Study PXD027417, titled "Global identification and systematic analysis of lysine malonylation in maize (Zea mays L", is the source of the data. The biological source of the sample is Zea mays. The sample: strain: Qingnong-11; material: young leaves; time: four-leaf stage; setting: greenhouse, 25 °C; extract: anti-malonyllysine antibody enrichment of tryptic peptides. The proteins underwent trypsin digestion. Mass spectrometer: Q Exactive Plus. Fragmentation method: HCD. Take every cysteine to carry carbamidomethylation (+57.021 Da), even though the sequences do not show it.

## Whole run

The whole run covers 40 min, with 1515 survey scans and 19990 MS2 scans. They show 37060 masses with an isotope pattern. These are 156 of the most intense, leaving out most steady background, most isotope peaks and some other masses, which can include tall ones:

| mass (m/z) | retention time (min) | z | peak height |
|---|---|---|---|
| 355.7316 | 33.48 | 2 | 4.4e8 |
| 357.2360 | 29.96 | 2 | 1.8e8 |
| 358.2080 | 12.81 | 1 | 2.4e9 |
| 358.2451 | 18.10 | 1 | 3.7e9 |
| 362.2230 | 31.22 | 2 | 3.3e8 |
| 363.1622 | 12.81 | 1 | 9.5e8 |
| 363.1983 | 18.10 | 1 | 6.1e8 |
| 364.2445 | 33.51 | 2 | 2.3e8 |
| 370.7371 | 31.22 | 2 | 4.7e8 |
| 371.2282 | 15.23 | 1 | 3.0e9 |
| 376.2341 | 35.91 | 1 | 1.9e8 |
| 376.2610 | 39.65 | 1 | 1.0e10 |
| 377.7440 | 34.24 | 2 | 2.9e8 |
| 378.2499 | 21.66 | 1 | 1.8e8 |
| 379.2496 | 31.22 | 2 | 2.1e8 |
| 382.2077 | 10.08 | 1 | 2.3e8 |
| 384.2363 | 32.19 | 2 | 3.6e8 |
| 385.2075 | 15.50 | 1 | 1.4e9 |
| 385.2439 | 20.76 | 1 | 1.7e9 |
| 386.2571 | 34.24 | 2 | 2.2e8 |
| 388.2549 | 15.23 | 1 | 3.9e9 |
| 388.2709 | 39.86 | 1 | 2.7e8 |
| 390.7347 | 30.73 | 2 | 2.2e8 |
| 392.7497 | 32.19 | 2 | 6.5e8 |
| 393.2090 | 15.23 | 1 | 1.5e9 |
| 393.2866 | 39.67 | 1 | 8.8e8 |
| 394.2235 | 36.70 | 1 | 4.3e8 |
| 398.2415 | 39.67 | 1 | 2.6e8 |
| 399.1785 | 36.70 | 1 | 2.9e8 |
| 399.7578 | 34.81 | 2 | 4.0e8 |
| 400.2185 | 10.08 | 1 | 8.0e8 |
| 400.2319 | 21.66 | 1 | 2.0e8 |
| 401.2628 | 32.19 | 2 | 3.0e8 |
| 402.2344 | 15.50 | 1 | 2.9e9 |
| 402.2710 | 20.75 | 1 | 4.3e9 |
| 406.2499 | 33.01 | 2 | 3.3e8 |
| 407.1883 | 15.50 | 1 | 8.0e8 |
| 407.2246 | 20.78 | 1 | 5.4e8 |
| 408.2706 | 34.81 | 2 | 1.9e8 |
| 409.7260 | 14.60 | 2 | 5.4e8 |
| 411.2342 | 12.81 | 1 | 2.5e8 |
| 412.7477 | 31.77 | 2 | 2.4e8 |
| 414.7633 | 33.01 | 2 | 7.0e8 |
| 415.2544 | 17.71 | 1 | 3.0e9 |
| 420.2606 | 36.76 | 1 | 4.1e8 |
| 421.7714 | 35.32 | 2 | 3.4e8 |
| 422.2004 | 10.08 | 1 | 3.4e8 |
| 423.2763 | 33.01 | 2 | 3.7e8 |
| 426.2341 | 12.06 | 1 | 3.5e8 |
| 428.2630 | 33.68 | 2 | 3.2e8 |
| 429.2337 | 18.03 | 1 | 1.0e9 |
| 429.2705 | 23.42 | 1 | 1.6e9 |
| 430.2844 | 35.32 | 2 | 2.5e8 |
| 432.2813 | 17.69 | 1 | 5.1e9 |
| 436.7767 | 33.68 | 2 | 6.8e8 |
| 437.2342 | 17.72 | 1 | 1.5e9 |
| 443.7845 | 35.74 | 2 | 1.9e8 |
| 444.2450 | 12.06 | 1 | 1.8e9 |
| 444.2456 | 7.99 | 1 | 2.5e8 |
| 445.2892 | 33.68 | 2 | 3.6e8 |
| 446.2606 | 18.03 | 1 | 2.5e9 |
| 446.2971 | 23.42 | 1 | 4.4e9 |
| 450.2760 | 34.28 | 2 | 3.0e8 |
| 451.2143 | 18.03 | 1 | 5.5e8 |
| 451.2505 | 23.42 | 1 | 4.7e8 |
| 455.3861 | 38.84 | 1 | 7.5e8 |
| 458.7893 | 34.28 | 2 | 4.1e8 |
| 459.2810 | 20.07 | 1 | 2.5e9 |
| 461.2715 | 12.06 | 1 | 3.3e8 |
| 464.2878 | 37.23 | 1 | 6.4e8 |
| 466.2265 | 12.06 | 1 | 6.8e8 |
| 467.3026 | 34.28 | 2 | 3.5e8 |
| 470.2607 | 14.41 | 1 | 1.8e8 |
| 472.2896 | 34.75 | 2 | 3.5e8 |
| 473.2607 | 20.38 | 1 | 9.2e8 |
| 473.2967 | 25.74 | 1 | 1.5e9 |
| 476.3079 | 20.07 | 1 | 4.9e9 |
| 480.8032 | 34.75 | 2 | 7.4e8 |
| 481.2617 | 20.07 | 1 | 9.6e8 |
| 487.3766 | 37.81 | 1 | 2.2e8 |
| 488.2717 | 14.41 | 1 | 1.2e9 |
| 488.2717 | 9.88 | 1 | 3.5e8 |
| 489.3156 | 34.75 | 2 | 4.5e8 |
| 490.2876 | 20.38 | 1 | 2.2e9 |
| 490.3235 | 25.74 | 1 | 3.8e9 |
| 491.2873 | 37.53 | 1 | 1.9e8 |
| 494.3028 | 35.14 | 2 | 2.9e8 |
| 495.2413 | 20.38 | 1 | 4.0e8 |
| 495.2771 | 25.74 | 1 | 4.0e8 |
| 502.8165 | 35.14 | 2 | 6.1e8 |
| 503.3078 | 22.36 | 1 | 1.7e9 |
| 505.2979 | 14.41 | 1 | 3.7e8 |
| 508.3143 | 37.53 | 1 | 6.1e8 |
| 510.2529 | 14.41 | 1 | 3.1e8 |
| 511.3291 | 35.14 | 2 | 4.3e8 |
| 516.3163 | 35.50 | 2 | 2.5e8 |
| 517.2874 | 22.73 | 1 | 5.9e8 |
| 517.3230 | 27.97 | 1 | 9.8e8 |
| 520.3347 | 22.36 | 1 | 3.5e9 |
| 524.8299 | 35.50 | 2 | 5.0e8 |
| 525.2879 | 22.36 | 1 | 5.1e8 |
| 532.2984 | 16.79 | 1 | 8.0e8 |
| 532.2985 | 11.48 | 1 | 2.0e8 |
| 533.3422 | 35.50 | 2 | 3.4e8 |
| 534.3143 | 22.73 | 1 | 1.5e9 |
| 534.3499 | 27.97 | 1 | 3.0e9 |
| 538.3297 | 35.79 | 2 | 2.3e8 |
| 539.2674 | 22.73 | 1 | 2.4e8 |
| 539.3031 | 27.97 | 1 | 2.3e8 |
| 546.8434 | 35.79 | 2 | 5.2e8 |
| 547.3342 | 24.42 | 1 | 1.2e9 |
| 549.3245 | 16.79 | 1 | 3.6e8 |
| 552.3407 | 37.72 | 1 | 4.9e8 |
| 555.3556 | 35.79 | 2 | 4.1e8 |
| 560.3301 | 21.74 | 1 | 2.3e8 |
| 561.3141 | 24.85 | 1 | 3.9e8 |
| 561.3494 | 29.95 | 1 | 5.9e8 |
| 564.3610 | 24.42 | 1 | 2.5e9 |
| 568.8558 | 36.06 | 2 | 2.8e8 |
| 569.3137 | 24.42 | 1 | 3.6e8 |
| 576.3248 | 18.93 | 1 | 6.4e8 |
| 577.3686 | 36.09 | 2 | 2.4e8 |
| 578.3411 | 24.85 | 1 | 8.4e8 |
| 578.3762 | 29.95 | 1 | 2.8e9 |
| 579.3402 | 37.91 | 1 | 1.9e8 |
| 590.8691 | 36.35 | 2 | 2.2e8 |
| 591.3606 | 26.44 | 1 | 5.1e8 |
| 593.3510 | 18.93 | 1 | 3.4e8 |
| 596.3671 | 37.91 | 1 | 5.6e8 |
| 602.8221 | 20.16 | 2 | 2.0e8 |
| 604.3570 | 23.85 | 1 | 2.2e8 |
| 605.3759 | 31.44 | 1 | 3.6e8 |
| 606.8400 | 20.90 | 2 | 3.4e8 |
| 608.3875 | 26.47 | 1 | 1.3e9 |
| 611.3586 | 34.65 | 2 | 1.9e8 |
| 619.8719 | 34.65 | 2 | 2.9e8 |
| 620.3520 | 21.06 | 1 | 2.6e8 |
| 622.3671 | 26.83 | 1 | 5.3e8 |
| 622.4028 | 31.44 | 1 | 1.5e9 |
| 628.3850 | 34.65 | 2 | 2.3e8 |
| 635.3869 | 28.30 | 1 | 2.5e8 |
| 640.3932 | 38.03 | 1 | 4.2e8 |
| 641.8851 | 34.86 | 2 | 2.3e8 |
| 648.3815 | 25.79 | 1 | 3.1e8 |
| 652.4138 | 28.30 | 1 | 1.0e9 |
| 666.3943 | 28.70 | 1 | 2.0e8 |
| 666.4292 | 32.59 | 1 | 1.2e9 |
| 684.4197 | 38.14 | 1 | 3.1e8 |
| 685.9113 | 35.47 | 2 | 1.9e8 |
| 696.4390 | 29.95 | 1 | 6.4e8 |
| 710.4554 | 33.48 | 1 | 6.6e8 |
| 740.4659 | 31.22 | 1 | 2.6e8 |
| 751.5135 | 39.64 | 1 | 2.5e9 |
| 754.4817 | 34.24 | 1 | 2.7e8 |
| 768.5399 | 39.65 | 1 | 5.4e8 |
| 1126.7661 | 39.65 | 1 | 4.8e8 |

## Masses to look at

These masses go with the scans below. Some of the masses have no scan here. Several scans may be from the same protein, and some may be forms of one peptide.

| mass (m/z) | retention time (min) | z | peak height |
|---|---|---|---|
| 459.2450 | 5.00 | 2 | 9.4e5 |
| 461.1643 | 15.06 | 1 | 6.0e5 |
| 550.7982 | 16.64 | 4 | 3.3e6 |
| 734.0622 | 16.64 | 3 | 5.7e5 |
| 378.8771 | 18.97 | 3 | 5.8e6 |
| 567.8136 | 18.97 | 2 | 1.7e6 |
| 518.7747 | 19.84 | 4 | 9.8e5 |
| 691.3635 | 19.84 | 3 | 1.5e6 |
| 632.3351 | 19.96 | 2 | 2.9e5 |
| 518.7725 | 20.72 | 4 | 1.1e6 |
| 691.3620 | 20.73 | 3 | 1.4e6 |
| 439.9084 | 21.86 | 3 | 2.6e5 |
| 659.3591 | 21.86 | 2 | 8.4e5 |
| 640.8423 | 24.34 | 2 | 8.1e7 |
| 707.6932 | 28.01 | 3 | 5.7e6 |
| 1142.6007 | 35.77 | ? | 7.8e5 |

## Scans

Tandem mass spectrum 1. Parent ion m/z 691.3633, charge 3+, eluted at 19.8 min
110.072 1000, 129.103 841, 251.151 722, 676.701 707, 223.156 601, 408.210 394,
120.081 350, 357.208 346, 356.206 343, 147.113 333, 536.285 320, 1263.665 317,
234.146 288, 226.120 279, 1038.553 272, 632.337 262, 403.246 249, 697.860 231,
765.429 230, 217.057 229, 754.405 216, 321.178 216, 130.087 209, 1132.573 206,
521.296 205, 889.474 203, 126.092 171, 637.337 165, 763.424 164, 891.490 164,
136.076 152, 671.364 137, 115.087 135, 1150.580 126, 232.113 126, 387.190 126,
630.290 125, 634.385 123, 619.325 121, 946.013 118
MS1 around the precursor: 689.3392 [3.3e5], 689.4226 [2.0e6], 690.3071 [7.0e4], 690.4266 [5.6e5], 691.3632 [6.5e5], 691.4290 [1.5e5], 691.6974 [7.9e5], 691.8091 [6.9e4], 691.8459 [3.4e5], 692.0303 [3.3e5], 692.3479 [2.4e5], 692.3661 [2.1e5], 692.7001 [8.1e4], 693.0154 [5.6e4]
Peak annotations: 147.113 [y1] | 234.146 [y2] | 321.178 [y3] | 408.210 [y4] | 521.296 [y5] | 634.385 [y6] | 763.424 [y7] | 891.490 [y8] | 1038.553 [y9] | 1263.665 [y11] | 632.337 [y11(2+)] | 251.151 [b2] | 129.103 [y1-H2O] | 130.087 [y1-NH3] | 223.156 [a2] | 226.120 [int PQ] | 630.290 [int PQFQE] | 110.072 [imm(H)] | 120.081 [imm(F)]
Peptide candidates: {"HLKDTK(+86.00)PQFQEIISSSK": 0.60, "HLK(+86.00)DTKPQFQEIISSSK": 0.40}
Positional isomers that this scan does not fully resolve.
From: ATP synthase subunit alpha, chloroplastic (atpA, P05022)

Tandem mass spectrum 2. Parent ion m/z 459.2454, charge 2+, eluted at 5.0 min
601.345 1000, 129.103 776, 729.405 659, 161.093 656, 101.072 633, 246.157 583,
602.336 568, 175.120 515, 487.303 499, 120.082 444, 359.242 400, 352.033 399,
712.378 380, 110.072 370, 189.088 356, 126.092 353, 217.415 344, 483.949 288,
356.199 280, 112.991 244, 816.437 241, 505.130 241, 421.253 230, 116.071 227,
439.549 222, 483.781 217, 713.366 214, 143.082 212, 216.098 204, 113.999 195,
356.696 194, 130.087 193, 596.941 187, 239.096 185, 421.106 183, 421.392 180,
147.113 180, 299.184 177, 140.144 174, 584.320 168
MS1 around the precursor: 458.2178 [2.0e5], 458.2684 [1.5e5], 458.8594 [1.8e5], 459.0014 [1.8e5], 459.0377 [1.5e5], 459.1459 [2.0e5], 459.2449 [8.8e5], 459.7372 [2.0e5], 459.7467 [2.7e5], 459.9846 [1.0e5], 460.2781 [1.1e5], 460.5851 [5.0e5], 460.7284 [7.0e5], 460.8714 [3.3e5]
Peak annotations: 175.120 [y1] | 246.157 [y2] | 359.242 [y3] | 487.303 [y4] | 601.345 [y5] | 729.405 [y6] | 816.437 [y7] | 189.088 [b2] | 584.320 [y5-NH3] | 712.378 [y6-NH3] | 356.696 [y6-NH3(2+)] | 161.093 [a2] | 216.098 [int SQ] | 356.199 [int NQL] | 101.072 [imm(Q)]
Peptide candidates: {"TSQNQLAR": 0.99}
From: ATP synthase subunit alpha, chloroplastic (atpA, P05022)

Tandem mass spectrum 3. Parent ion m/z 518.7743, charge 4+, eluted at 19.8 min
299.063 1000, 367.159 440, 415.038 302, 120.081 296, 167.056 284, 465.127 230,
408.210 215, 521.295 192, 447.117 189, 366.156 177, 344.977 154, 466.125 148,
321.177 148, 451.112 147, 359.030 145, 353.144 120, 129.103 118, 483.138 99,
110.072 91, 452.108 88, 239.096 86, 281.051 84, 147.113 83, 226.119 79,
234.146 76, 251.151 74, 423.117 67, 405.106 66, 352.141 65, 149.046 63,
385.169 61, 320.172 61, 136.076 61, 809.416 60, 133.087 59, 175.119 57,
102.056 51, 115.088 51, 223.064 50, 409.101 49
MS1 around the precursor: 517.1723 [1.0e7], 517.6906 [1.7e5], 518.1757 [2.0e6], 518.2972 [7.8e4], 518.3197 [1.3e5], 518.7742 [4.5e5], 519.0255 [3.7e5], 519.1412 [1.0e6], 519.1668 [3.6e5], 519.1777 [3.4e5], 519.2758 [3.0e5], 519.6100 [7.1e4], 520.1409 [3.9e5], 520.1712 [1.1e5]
Peak annotations: 147.113 [y1] | 234.146 [y2] | 321.177 [y3] | 408.210 [y4] | 521.295 [y5] | 251.151 [b2] | 809.416 [b6] | 129.103 [y1-H2O] | 102.056 [imm(E)] | 110.072 [imm(H)] | 120.081 [imm(F)]
Peptide candidates: {"HLKDTK(+86.00)PQFQEIISSSK": 0.55, "HLK(+86.00)DTKPQFQEIISSSK": 0.35}
Positional isomers that this scan does not fully resolve.
From: ATP synthase subunit alpha, chloroplastic (atpA, P05022)

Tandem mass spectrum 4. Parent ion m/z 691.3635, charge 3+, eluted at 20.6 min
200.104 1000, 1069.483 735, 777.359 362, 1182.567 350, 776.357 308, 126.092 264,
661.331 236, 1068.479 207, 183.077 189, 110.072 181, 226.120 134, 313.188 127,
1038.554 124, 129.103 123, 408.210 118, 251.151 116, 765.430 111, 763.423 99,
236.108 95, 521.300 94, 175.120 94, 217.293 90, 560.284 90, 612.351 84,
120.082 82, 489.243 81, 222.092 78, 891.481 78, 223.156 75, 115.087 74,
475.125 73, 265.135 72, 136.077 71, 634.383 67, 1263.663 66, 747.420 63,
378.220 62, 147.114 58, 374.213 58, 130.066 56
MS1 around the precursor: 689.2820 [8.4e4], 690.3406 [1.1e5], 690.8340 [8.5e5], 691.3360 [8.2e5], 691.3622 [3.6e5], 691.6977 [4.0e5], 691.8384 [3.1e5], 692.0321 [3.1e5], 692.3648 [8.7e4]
Peak annotations: 147.114 [y1] | 408.210 [y4] | 521.300 [y5] | 634.383 [y6] | 763.423 [y7] | 891.481 [y8] | 1038.554 [y9] | 1263.663 [y11] | 251.151 [b2] | 129.103 [y1-H2O] | 223.156 [a2] | 110.072 [imm(H)] | 120.082 [imm(F)]
Peptide candidates: {"HLKDTK(+86.00)PQFQEIISSSK": 0.50, "HLK(+86.00)DTKPQFQEIISSSK": 0.45}
Positional isomers that this scan does not fully resolve.
From: ATP synthase subunit alpha, chloroplastic (atpA, P05022)

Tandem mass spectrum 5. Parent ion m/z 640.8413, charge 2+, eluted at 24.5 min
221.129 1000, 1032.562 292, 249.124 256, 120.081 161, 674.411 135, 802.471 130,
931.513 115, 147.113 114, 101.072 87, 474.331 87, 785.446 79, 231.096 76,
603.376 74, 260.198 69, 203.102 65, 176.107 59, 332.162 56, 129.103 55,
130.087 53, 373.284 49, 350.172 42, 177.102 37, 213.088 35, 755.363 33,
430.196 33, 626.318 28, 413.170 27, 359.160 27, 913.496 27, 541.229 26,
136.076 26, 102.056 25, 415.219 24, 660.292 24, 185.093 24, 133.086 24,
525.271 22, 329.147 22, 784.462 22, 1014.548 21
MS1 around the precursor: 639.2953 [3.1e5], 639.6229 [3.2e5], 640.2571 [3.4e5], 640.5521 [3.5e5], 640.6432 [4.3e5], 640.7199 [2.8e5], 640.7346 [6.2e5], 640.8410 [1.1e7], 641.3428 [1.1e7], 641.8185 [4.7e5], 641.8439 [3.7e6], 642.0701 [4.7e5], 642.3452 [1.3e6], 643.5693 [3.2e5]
Peak annotations: 147.113 [y1] | 260.198 [y2] | 373.284 [y3] | 474.331 [y4] | 603.376 [y5] | 674.411 [y6] | 802.471 [y7] | 931.513 [y8] | 1032.562 [y9] | 249.124 [b2] | 350.172 [b3] | 129.103 [y1-H2O] | 130.087 [y1-NH3] | 784.462 [y7-H2O] | 785.446 [y7-NH3] | 913.496 [y8-H2O] | 1014.548 [y9-H2O] | 332.162 [b3-H2O] | 221.129 [a2] | 203.102 [int TE-CO] | 213.088 [int TE-H2O] | 231.096 [int TE] | 329.147 [int EQA] | 359.160 [int TEQ] | 415.219 [int AETL] | 430.196 [int TEQA] | 101.072 [imm(Q)] | 102.056 [imm(E)] | 120.081 [imm(F)]
Peptide candidates: {"TFTEQAETLLK": 0.99}
From: ATP synthase subunit alpha, chloroplastic (atpA, P05022)

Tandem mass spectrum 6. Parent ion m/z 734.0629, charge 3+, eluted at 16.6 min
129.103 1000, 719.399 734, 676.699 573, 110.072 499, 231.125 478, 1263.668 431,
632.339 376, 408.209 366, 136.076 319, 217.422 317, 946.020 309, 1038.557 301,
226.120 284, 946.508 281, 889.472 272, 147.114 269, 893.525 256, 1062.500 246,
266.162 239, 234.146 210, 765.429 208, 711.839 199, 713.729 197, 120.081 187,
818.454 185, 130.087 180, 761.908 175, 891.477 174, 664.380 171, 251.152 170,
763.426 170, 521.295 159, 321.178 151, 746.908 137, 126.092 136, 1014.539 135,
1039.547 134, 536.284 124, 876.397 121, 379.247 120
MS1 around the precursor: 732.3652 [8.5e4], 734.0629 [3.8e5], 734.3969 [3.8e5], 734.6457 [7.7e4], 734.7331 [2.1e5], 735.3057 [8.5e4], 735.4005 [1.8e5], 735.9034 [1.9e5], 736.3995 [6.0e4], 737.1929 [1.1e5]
Peak annotations: 147.114 [y1] | 234.146 [y2] | 321.178 [y3] | 408.209 [y4] | 521.295 [y5] | 763.426 [y7] | 891.477 [y8] | 1038.557 [y9] | 1263.668 [y11] | 632.339 [y11(2+)] | 746.908 [y13(2+)] | 266.162 [b2] | 379.247 [b3] | 129.103 [y1-H2O] | 130.087 [y1-NH3] | 226.120 [int PQ] | 251.152 [int HL] | 110.072 [imm(H)] | 120.081 [imm(F)] | 1039.547 [y9 M+1]
Peptide candidates: {"KHLK(+86.00)DTKPQFQEIISSSK": 0.80, "KHLKDTK(+86.00)PQFQEIISSSK": 0.15}
Positional isomers that this scan does not fully resolve.
From: ATP synthase subunit alpha, chloroplastic (atpA, P05022)

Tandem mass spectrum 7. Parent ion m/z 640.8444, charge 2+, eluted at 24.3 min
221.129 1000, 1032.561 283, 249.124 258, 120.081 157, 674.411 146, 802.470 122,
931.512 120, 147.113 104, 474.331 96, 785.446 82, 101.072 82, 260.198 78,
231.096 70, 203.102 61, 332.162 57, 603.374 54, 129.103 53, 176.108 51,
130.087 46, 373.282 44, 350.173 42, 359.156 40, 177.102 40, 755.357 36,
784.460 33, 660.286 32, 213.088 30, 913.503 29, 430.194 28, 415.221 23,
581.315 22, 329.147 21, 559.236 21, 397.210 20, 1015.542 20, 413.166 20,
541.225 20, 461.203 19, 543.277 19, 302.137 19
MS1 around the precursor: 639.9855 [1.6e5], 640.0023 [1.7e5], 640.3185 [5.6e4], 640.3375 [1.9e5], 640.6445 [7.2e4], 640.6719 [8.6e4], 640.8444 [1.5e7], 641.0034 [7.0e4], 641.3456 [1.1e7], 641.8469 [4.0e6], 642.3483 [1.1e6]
Same precursor as scan 5 and at about the same time. The peaks in common include that scan's y2, y3, y4, y5, y6, y7, y8 and y9.
Peak annotations: 147.113 [y1] | 260.198 [y2] | 373.282 [y3] | 474.331 [y4] | 603.374 [y5] | 674.411 [y6] | 802.470 [y7] | 931.512 [y8] | 1032.561 [y9] | 249.124 [b2] | 350.173 [b3] | 129.103 [y1-H2O] | 130.087 [y1-NH3] | 784.460 [y7-H2O] | 785.446 [y7-NH3] | 913.503 [y8-H2O] | 1015.542 [y9-NH3] | 581.315 [y10-H2O(2+)] | 332.162 [b3-H2O] | 461.203 [b4-H2O] | 221.129 [a2] | 203.102 [int TE-CO] | 213.088 [int TE-H2O] | 231.096 [int TE] | 302.137 [int AET] | 329.147 [int EQA] | 359.156 [int TEQ] | 415.221 [int AETL] | 430.194 [int TEQA] | 101.072 [imm(Q)] | 120.081 [imm(F)]
Peptide candidates: {"TFTEQAETLLK": 0.99}
From: ATP synthase subunit alpha, chloroplastic (atpA, P05022)

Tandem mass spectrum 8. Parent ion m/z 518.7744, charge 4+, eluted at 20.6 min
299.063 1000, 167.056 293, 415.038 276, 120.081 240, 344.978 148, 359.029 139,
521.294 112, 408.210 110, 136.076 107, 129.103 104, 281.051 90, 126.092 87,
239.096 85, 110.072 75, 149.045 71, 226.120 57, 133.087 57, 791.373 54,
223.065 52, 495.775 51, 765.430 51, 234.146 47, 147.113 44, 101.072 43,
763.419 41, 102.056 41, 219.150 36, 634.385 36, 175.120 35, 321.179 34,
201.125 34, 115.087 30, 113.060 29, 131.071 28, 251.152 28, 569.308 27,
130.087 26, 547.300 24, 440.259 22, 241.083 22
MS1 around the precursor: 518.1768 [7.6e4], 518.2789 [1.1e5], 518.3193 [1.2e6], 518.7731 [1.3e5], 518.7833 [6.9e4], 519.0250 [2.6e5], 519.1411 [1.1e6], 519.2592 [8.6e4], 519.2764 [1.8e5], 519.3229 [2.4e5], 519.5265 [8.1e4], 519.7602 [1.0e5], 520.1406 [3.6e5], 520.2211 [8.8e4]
Peak annotations: 147.113 [y1] | 234.146 [y2] | 321.179 [y3] | 408.210 [y4] | 521.294 [y5] | 634.385 [y6] | 763.419 [y7] | 251.152 [b2] | 129.103 [y1-H2O] | 130.087 [y1-NH3] | 101.072 [imm(Q)] | 102.056 [imm(E)] | 110.072 [imm(H)] | 120.081 [imm(F)]
Peptide candidates: {"HLKDTK(+86.00)PQFQEIISSSK": 0.50, "HLK(+86.00)DTKPQFQEIISSSK": 0.50}
Positional isomers that this scan does not fully resolve.
From: ATP synthase subunit alpha, chloroplastic (atpA, P05022)

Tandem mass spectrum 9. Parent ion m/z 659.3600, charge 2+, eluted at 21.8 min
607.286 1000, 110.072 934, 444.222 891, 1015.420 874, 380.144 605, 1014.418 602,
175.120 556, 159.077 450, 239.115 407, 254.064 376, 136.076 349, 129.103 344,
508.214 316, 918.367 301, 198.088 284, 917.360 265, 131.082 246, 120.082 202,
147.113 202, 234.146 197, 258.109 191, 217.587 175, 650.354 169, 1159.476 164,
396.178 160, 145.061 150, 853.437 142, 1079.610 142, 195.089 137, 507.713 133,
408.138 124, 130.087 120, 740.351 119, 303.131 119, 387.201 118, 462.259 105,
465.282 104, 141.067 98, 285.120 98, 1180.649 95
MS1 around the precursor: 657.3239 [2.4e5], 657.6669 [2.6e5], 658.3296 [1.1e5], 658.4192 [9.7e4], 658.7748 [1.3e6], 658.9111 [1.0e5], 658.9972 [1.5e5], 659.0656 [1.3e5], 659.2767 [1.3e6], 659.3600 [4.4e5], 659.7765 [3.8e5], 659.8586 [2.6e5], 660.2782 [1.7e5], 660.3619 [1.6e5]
Peak annotations: 147.113 [y1] | 234.146 [y2] | 462.259 [y4] | 740.351 [y6] | 853.437 [y7] | 1079.610 [y9] | 1180.649 [y10] | 239.115 [b2] | 465.282 [b4] | 129.103 [y1-H2O] | 130.087 [y1-NH3] | 650.354 [p-H2O(2+)] | 110.072 [imm(H)] | 136.076 [imm(Y)]
Peptide candidates: {"HTLIIYDDLSK": 0.99}
From: ATP synthase subunit alpha, chloroplastic (atpA, P05022)

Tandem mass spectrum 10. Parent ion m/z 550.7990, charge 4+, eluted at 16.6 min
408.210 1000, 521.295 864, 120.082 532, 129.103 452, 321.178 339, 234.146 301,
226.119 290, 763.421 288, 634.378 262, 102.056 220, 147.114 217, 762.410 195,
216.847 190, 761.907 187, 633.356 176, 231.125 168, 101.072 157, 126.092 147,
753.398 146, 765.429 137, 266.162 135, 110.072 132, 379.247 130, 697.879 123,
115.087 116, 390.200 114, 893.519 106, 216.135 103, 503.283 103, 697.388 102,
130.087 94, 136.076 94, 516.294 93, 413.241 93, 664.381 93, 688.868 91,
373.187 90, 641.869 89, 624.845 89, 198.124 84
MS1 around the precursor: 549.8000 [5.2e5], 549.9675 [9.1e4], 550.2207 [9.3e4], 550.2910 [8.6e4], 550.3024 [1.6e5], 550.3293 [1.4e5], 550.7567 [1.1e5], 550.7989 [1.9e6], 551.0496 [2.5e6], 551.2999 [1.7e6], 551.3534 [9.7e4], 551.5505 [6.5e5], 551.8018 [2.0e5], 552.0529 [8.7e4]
Peak annotations: 147.114 [y1] | 234.146 [y2] | 321.178 [y3] | 408.210 [y4] | 521.295 [y5] | 634.378 [y6] | 763.421 [y7] | 266.162 [b2] | 379.247 [b3] | 129.103 [y1-H2O] | 130.087 [y1-NH3] | 216.135 [y2-H2O] | 390.200 [y4-H2O] | 503.283 [y5-H2O] | 198.124 [int PQ-CO] | 226.119 [int PQ] | 373.187 [int PQF] | 101.072 [imm(Q)] | 102.056 [imm(E)] | 110.072 [imm(H)] | 120.082 [imm(F)]
Peptide candidates: {"KHLK(+86.00)DTKPQFQEIISSSK": 0.55, "KHLKDTK(+86.00)PQFQEIISSSK": 0.45}
Positional isomers that this scan does not fully resolve.
From: ATP synthase subunit alpha, chloroplastic (atpA, P05022)

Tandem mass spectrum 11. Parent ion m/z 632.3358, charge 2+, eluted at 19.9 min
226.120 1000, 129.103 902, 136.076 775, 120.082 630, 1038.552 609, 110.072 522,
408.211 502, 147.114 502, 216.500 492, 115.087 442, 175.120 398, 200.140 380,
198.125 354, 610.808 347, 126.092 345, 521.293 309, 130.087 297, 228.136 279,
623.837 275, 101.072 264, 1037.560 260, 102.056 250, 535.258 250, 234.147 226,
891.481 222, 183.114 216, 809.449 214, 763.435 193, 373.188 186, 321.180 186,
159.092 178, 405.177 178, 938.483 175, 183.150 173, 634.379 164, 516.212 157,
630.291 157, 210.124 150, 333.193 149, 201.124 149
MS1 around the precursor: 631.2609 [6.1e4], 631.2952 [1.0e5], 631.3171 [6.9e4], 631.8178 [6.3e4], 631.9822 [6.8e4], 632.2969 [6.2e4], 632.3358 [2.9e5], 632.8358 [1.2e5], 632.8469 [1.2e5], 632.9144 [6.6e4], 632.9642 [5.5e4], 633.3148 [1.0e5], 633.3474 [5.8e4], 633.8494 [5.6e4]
Peak annotations: 147.114 [y1] | 234.147 [y2] | 321.180 [y3] | 408.211 [y4] | 521.293 [y5] | 634.379 [y6] | 891.481 [y8] | 1038.552 [y9] | 226.120 [b2] | 373.188 [b3] | 630.291 [b5] | 129.103 [y1-H2O] | 130.087 [y1-NH3] | 198.125 [a2] | 183.114 [int IS-H2O] | 201.124 [int IS] | 405.177 [int FQE] | 101.072 [imm(Q)] | 102.056 [imm(E)] | 120.082 [imm(F)]
Peptide candidates: {"PQFQEIISSSK": 0.99}
From: ATP synthase subunit alpha, chloroplastic (atpA, P05022)

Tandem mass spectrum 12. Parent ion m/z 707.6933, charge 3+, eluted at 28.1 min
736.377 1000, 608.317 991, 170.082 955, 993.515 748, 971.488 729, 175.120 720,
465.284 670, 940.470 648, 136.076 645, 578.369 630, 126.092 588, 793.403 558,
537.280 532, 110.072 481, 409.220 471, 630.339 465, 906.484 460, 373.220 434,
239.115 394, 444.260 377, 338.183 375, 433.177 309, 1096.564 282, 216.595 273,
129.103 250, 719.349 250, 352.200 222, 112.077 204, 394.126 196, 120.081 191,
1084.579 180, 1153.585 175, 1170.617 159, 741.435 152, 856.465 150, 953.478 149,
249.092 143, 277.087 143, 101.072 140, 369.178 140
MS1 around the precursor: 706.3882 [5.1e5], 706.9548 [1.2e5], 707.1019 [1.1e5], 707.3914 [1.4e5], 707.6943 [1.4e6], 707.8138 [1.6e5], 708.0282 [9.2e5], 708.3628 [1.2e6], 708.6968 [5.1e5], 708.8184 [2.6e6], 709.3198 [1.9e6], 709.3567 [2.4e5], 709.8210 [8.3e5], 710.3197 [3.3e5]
Peak annotations: 175.120 [y1] | 338.183 [y2] | 409.220 [y3] | 537.280 [y4] | 608.317 [y5] | 736.377 [y6] | 239.115 [b2] | 352.200 [b3] | 465.284 [b4] | 578.369 [b5] | 741.435 [b6] | 856.465 [b7] | 971.488 [b8] | 1084.579 [b9] | 719.349 [y6-NH3] | 953.478 [b8-H2O] | 1153.585 [b10-H2O] | 394.126 [int YDD] | 101.072 [imm(Q)] | 110.072 [imm(H)] | 136.076 [imm(Y)]
Peptide candidates: {"HTLIIYDDLSK(+86.00)QAQAYR": 0.99}
From: ATP synthase subunit alpha, chloroplastic (atpA, P05022)

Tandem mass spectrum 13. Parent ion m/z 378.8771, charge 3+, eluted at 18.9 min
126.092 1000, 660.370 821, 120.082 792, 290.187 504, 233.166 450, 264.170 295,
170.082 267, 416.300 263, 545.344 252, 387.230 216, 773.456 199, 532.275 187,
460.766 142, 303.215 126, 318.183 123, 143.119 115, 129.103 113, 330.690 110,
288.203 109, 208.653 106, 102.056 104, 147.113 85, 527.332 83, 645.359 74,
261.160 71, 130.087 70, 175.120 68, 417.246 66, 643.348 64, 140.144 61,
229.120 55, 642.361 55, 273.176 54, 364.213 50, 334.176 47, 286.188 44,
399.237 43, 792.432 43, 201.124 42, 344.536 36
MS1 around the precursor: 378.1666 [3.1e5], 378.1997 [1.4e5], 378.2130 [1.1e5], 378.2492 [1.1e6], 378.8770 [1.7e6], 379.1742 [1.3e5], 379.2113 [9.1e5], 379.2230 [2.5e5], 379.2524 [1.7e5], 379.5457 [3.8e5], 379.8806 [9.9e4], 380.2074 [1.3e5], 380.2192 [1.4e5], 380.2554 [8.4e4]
Peak annotations: 147.113 [y1] | 303.215 [y2] | 416.300 [y3] | 208.653 [y3(2+)] | 545.344 [y4] | 273.176 [y4(2+)] | 660.370 [y5] | 330.690 [y5(2+)] | 773.456 [y6] | 387.230 [y6(2+)] | 460.766 [y7(2+)] | 129.103 [y1-H2O] | 130.087 [y1-NH3] | 286.188 [y2-NH3] | 527.332 [y4-H2O] | 264.170 [y4-H2O(2+)] | 642.361 [y5-H2O] | 643.348 [y5-NH3] | 334.176 [a2] | 201.124 [int LD-CO] | 229.120 [int LD] | 233.166 [int FL-CO] | 261.160 [int FL] | 399.237 [int ELR] | 102.056 [imm(E)] | 120.082 [imm(F)]
Peptide candidates: {"K(+86.00)FLDELRK": 0.99}
From: ATP synthase subunit alpha, chloroplastic (atpA, P05022)

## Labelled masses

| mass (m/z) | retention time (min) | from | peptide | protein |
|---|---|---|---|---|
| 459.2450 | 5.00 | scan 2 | TSQNQLAR | atpA |
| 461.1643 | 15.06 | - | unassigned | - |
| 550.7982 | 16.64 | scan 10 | KHLK(+86.00)DTKPQFQEIISSSK (site uncertain) | atpA |
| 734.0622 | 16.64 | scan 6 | KHLK(+86.00)DTKPQFQEIISSSK (site uncertain) | atpA |
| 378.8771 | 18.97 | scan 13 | K(+86.00)FLDELRK | atpA |
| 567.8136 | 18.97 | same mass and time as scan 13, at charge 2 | K(+86.00)FLDELRK | atpA |
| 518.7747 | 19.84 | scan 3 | HLKDTK(+86.00)PQFQEIISSSK (site uncertain) | atpA |
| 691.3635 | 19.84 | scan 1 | HLKDTK(+86.00)PQFQEIISSSK (site uncertain) | atpA |
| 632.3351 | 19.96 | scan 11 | PQFQEIISSSK | atpA |
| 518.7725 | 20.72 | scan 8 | HLKDTK(+86.00)PQFQEIISSSK (site uncertain) | atpA |
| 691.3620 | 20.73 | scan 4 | HLKDTK(+86.00)PQFQEIISSSK (site uncertain) | atpA |
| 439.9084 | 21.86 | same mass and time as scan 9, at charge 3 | HTLIIYDDLSK | atpA |
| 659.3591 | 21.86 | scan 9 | HTLIIYDDLSK | atpA |
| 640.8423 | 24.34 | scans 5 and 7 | TFTEQAETLLK | atpA |
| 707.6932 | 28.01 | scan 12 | HTLIIYDDLSK(+86.00)QAQAYR | atpA |
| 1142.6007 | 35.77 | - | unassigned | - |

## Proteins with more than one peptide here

- Scans 1, 2, 3, 4, 5, 6, 7, 8, 9, 10, 11, 12 and 13: 8 peptides of ATP synthase subunit alpha, chloroplastic (atpA, P05022). These scans cover residues 256-272, 406-413 and 456-491 of its 507 residues.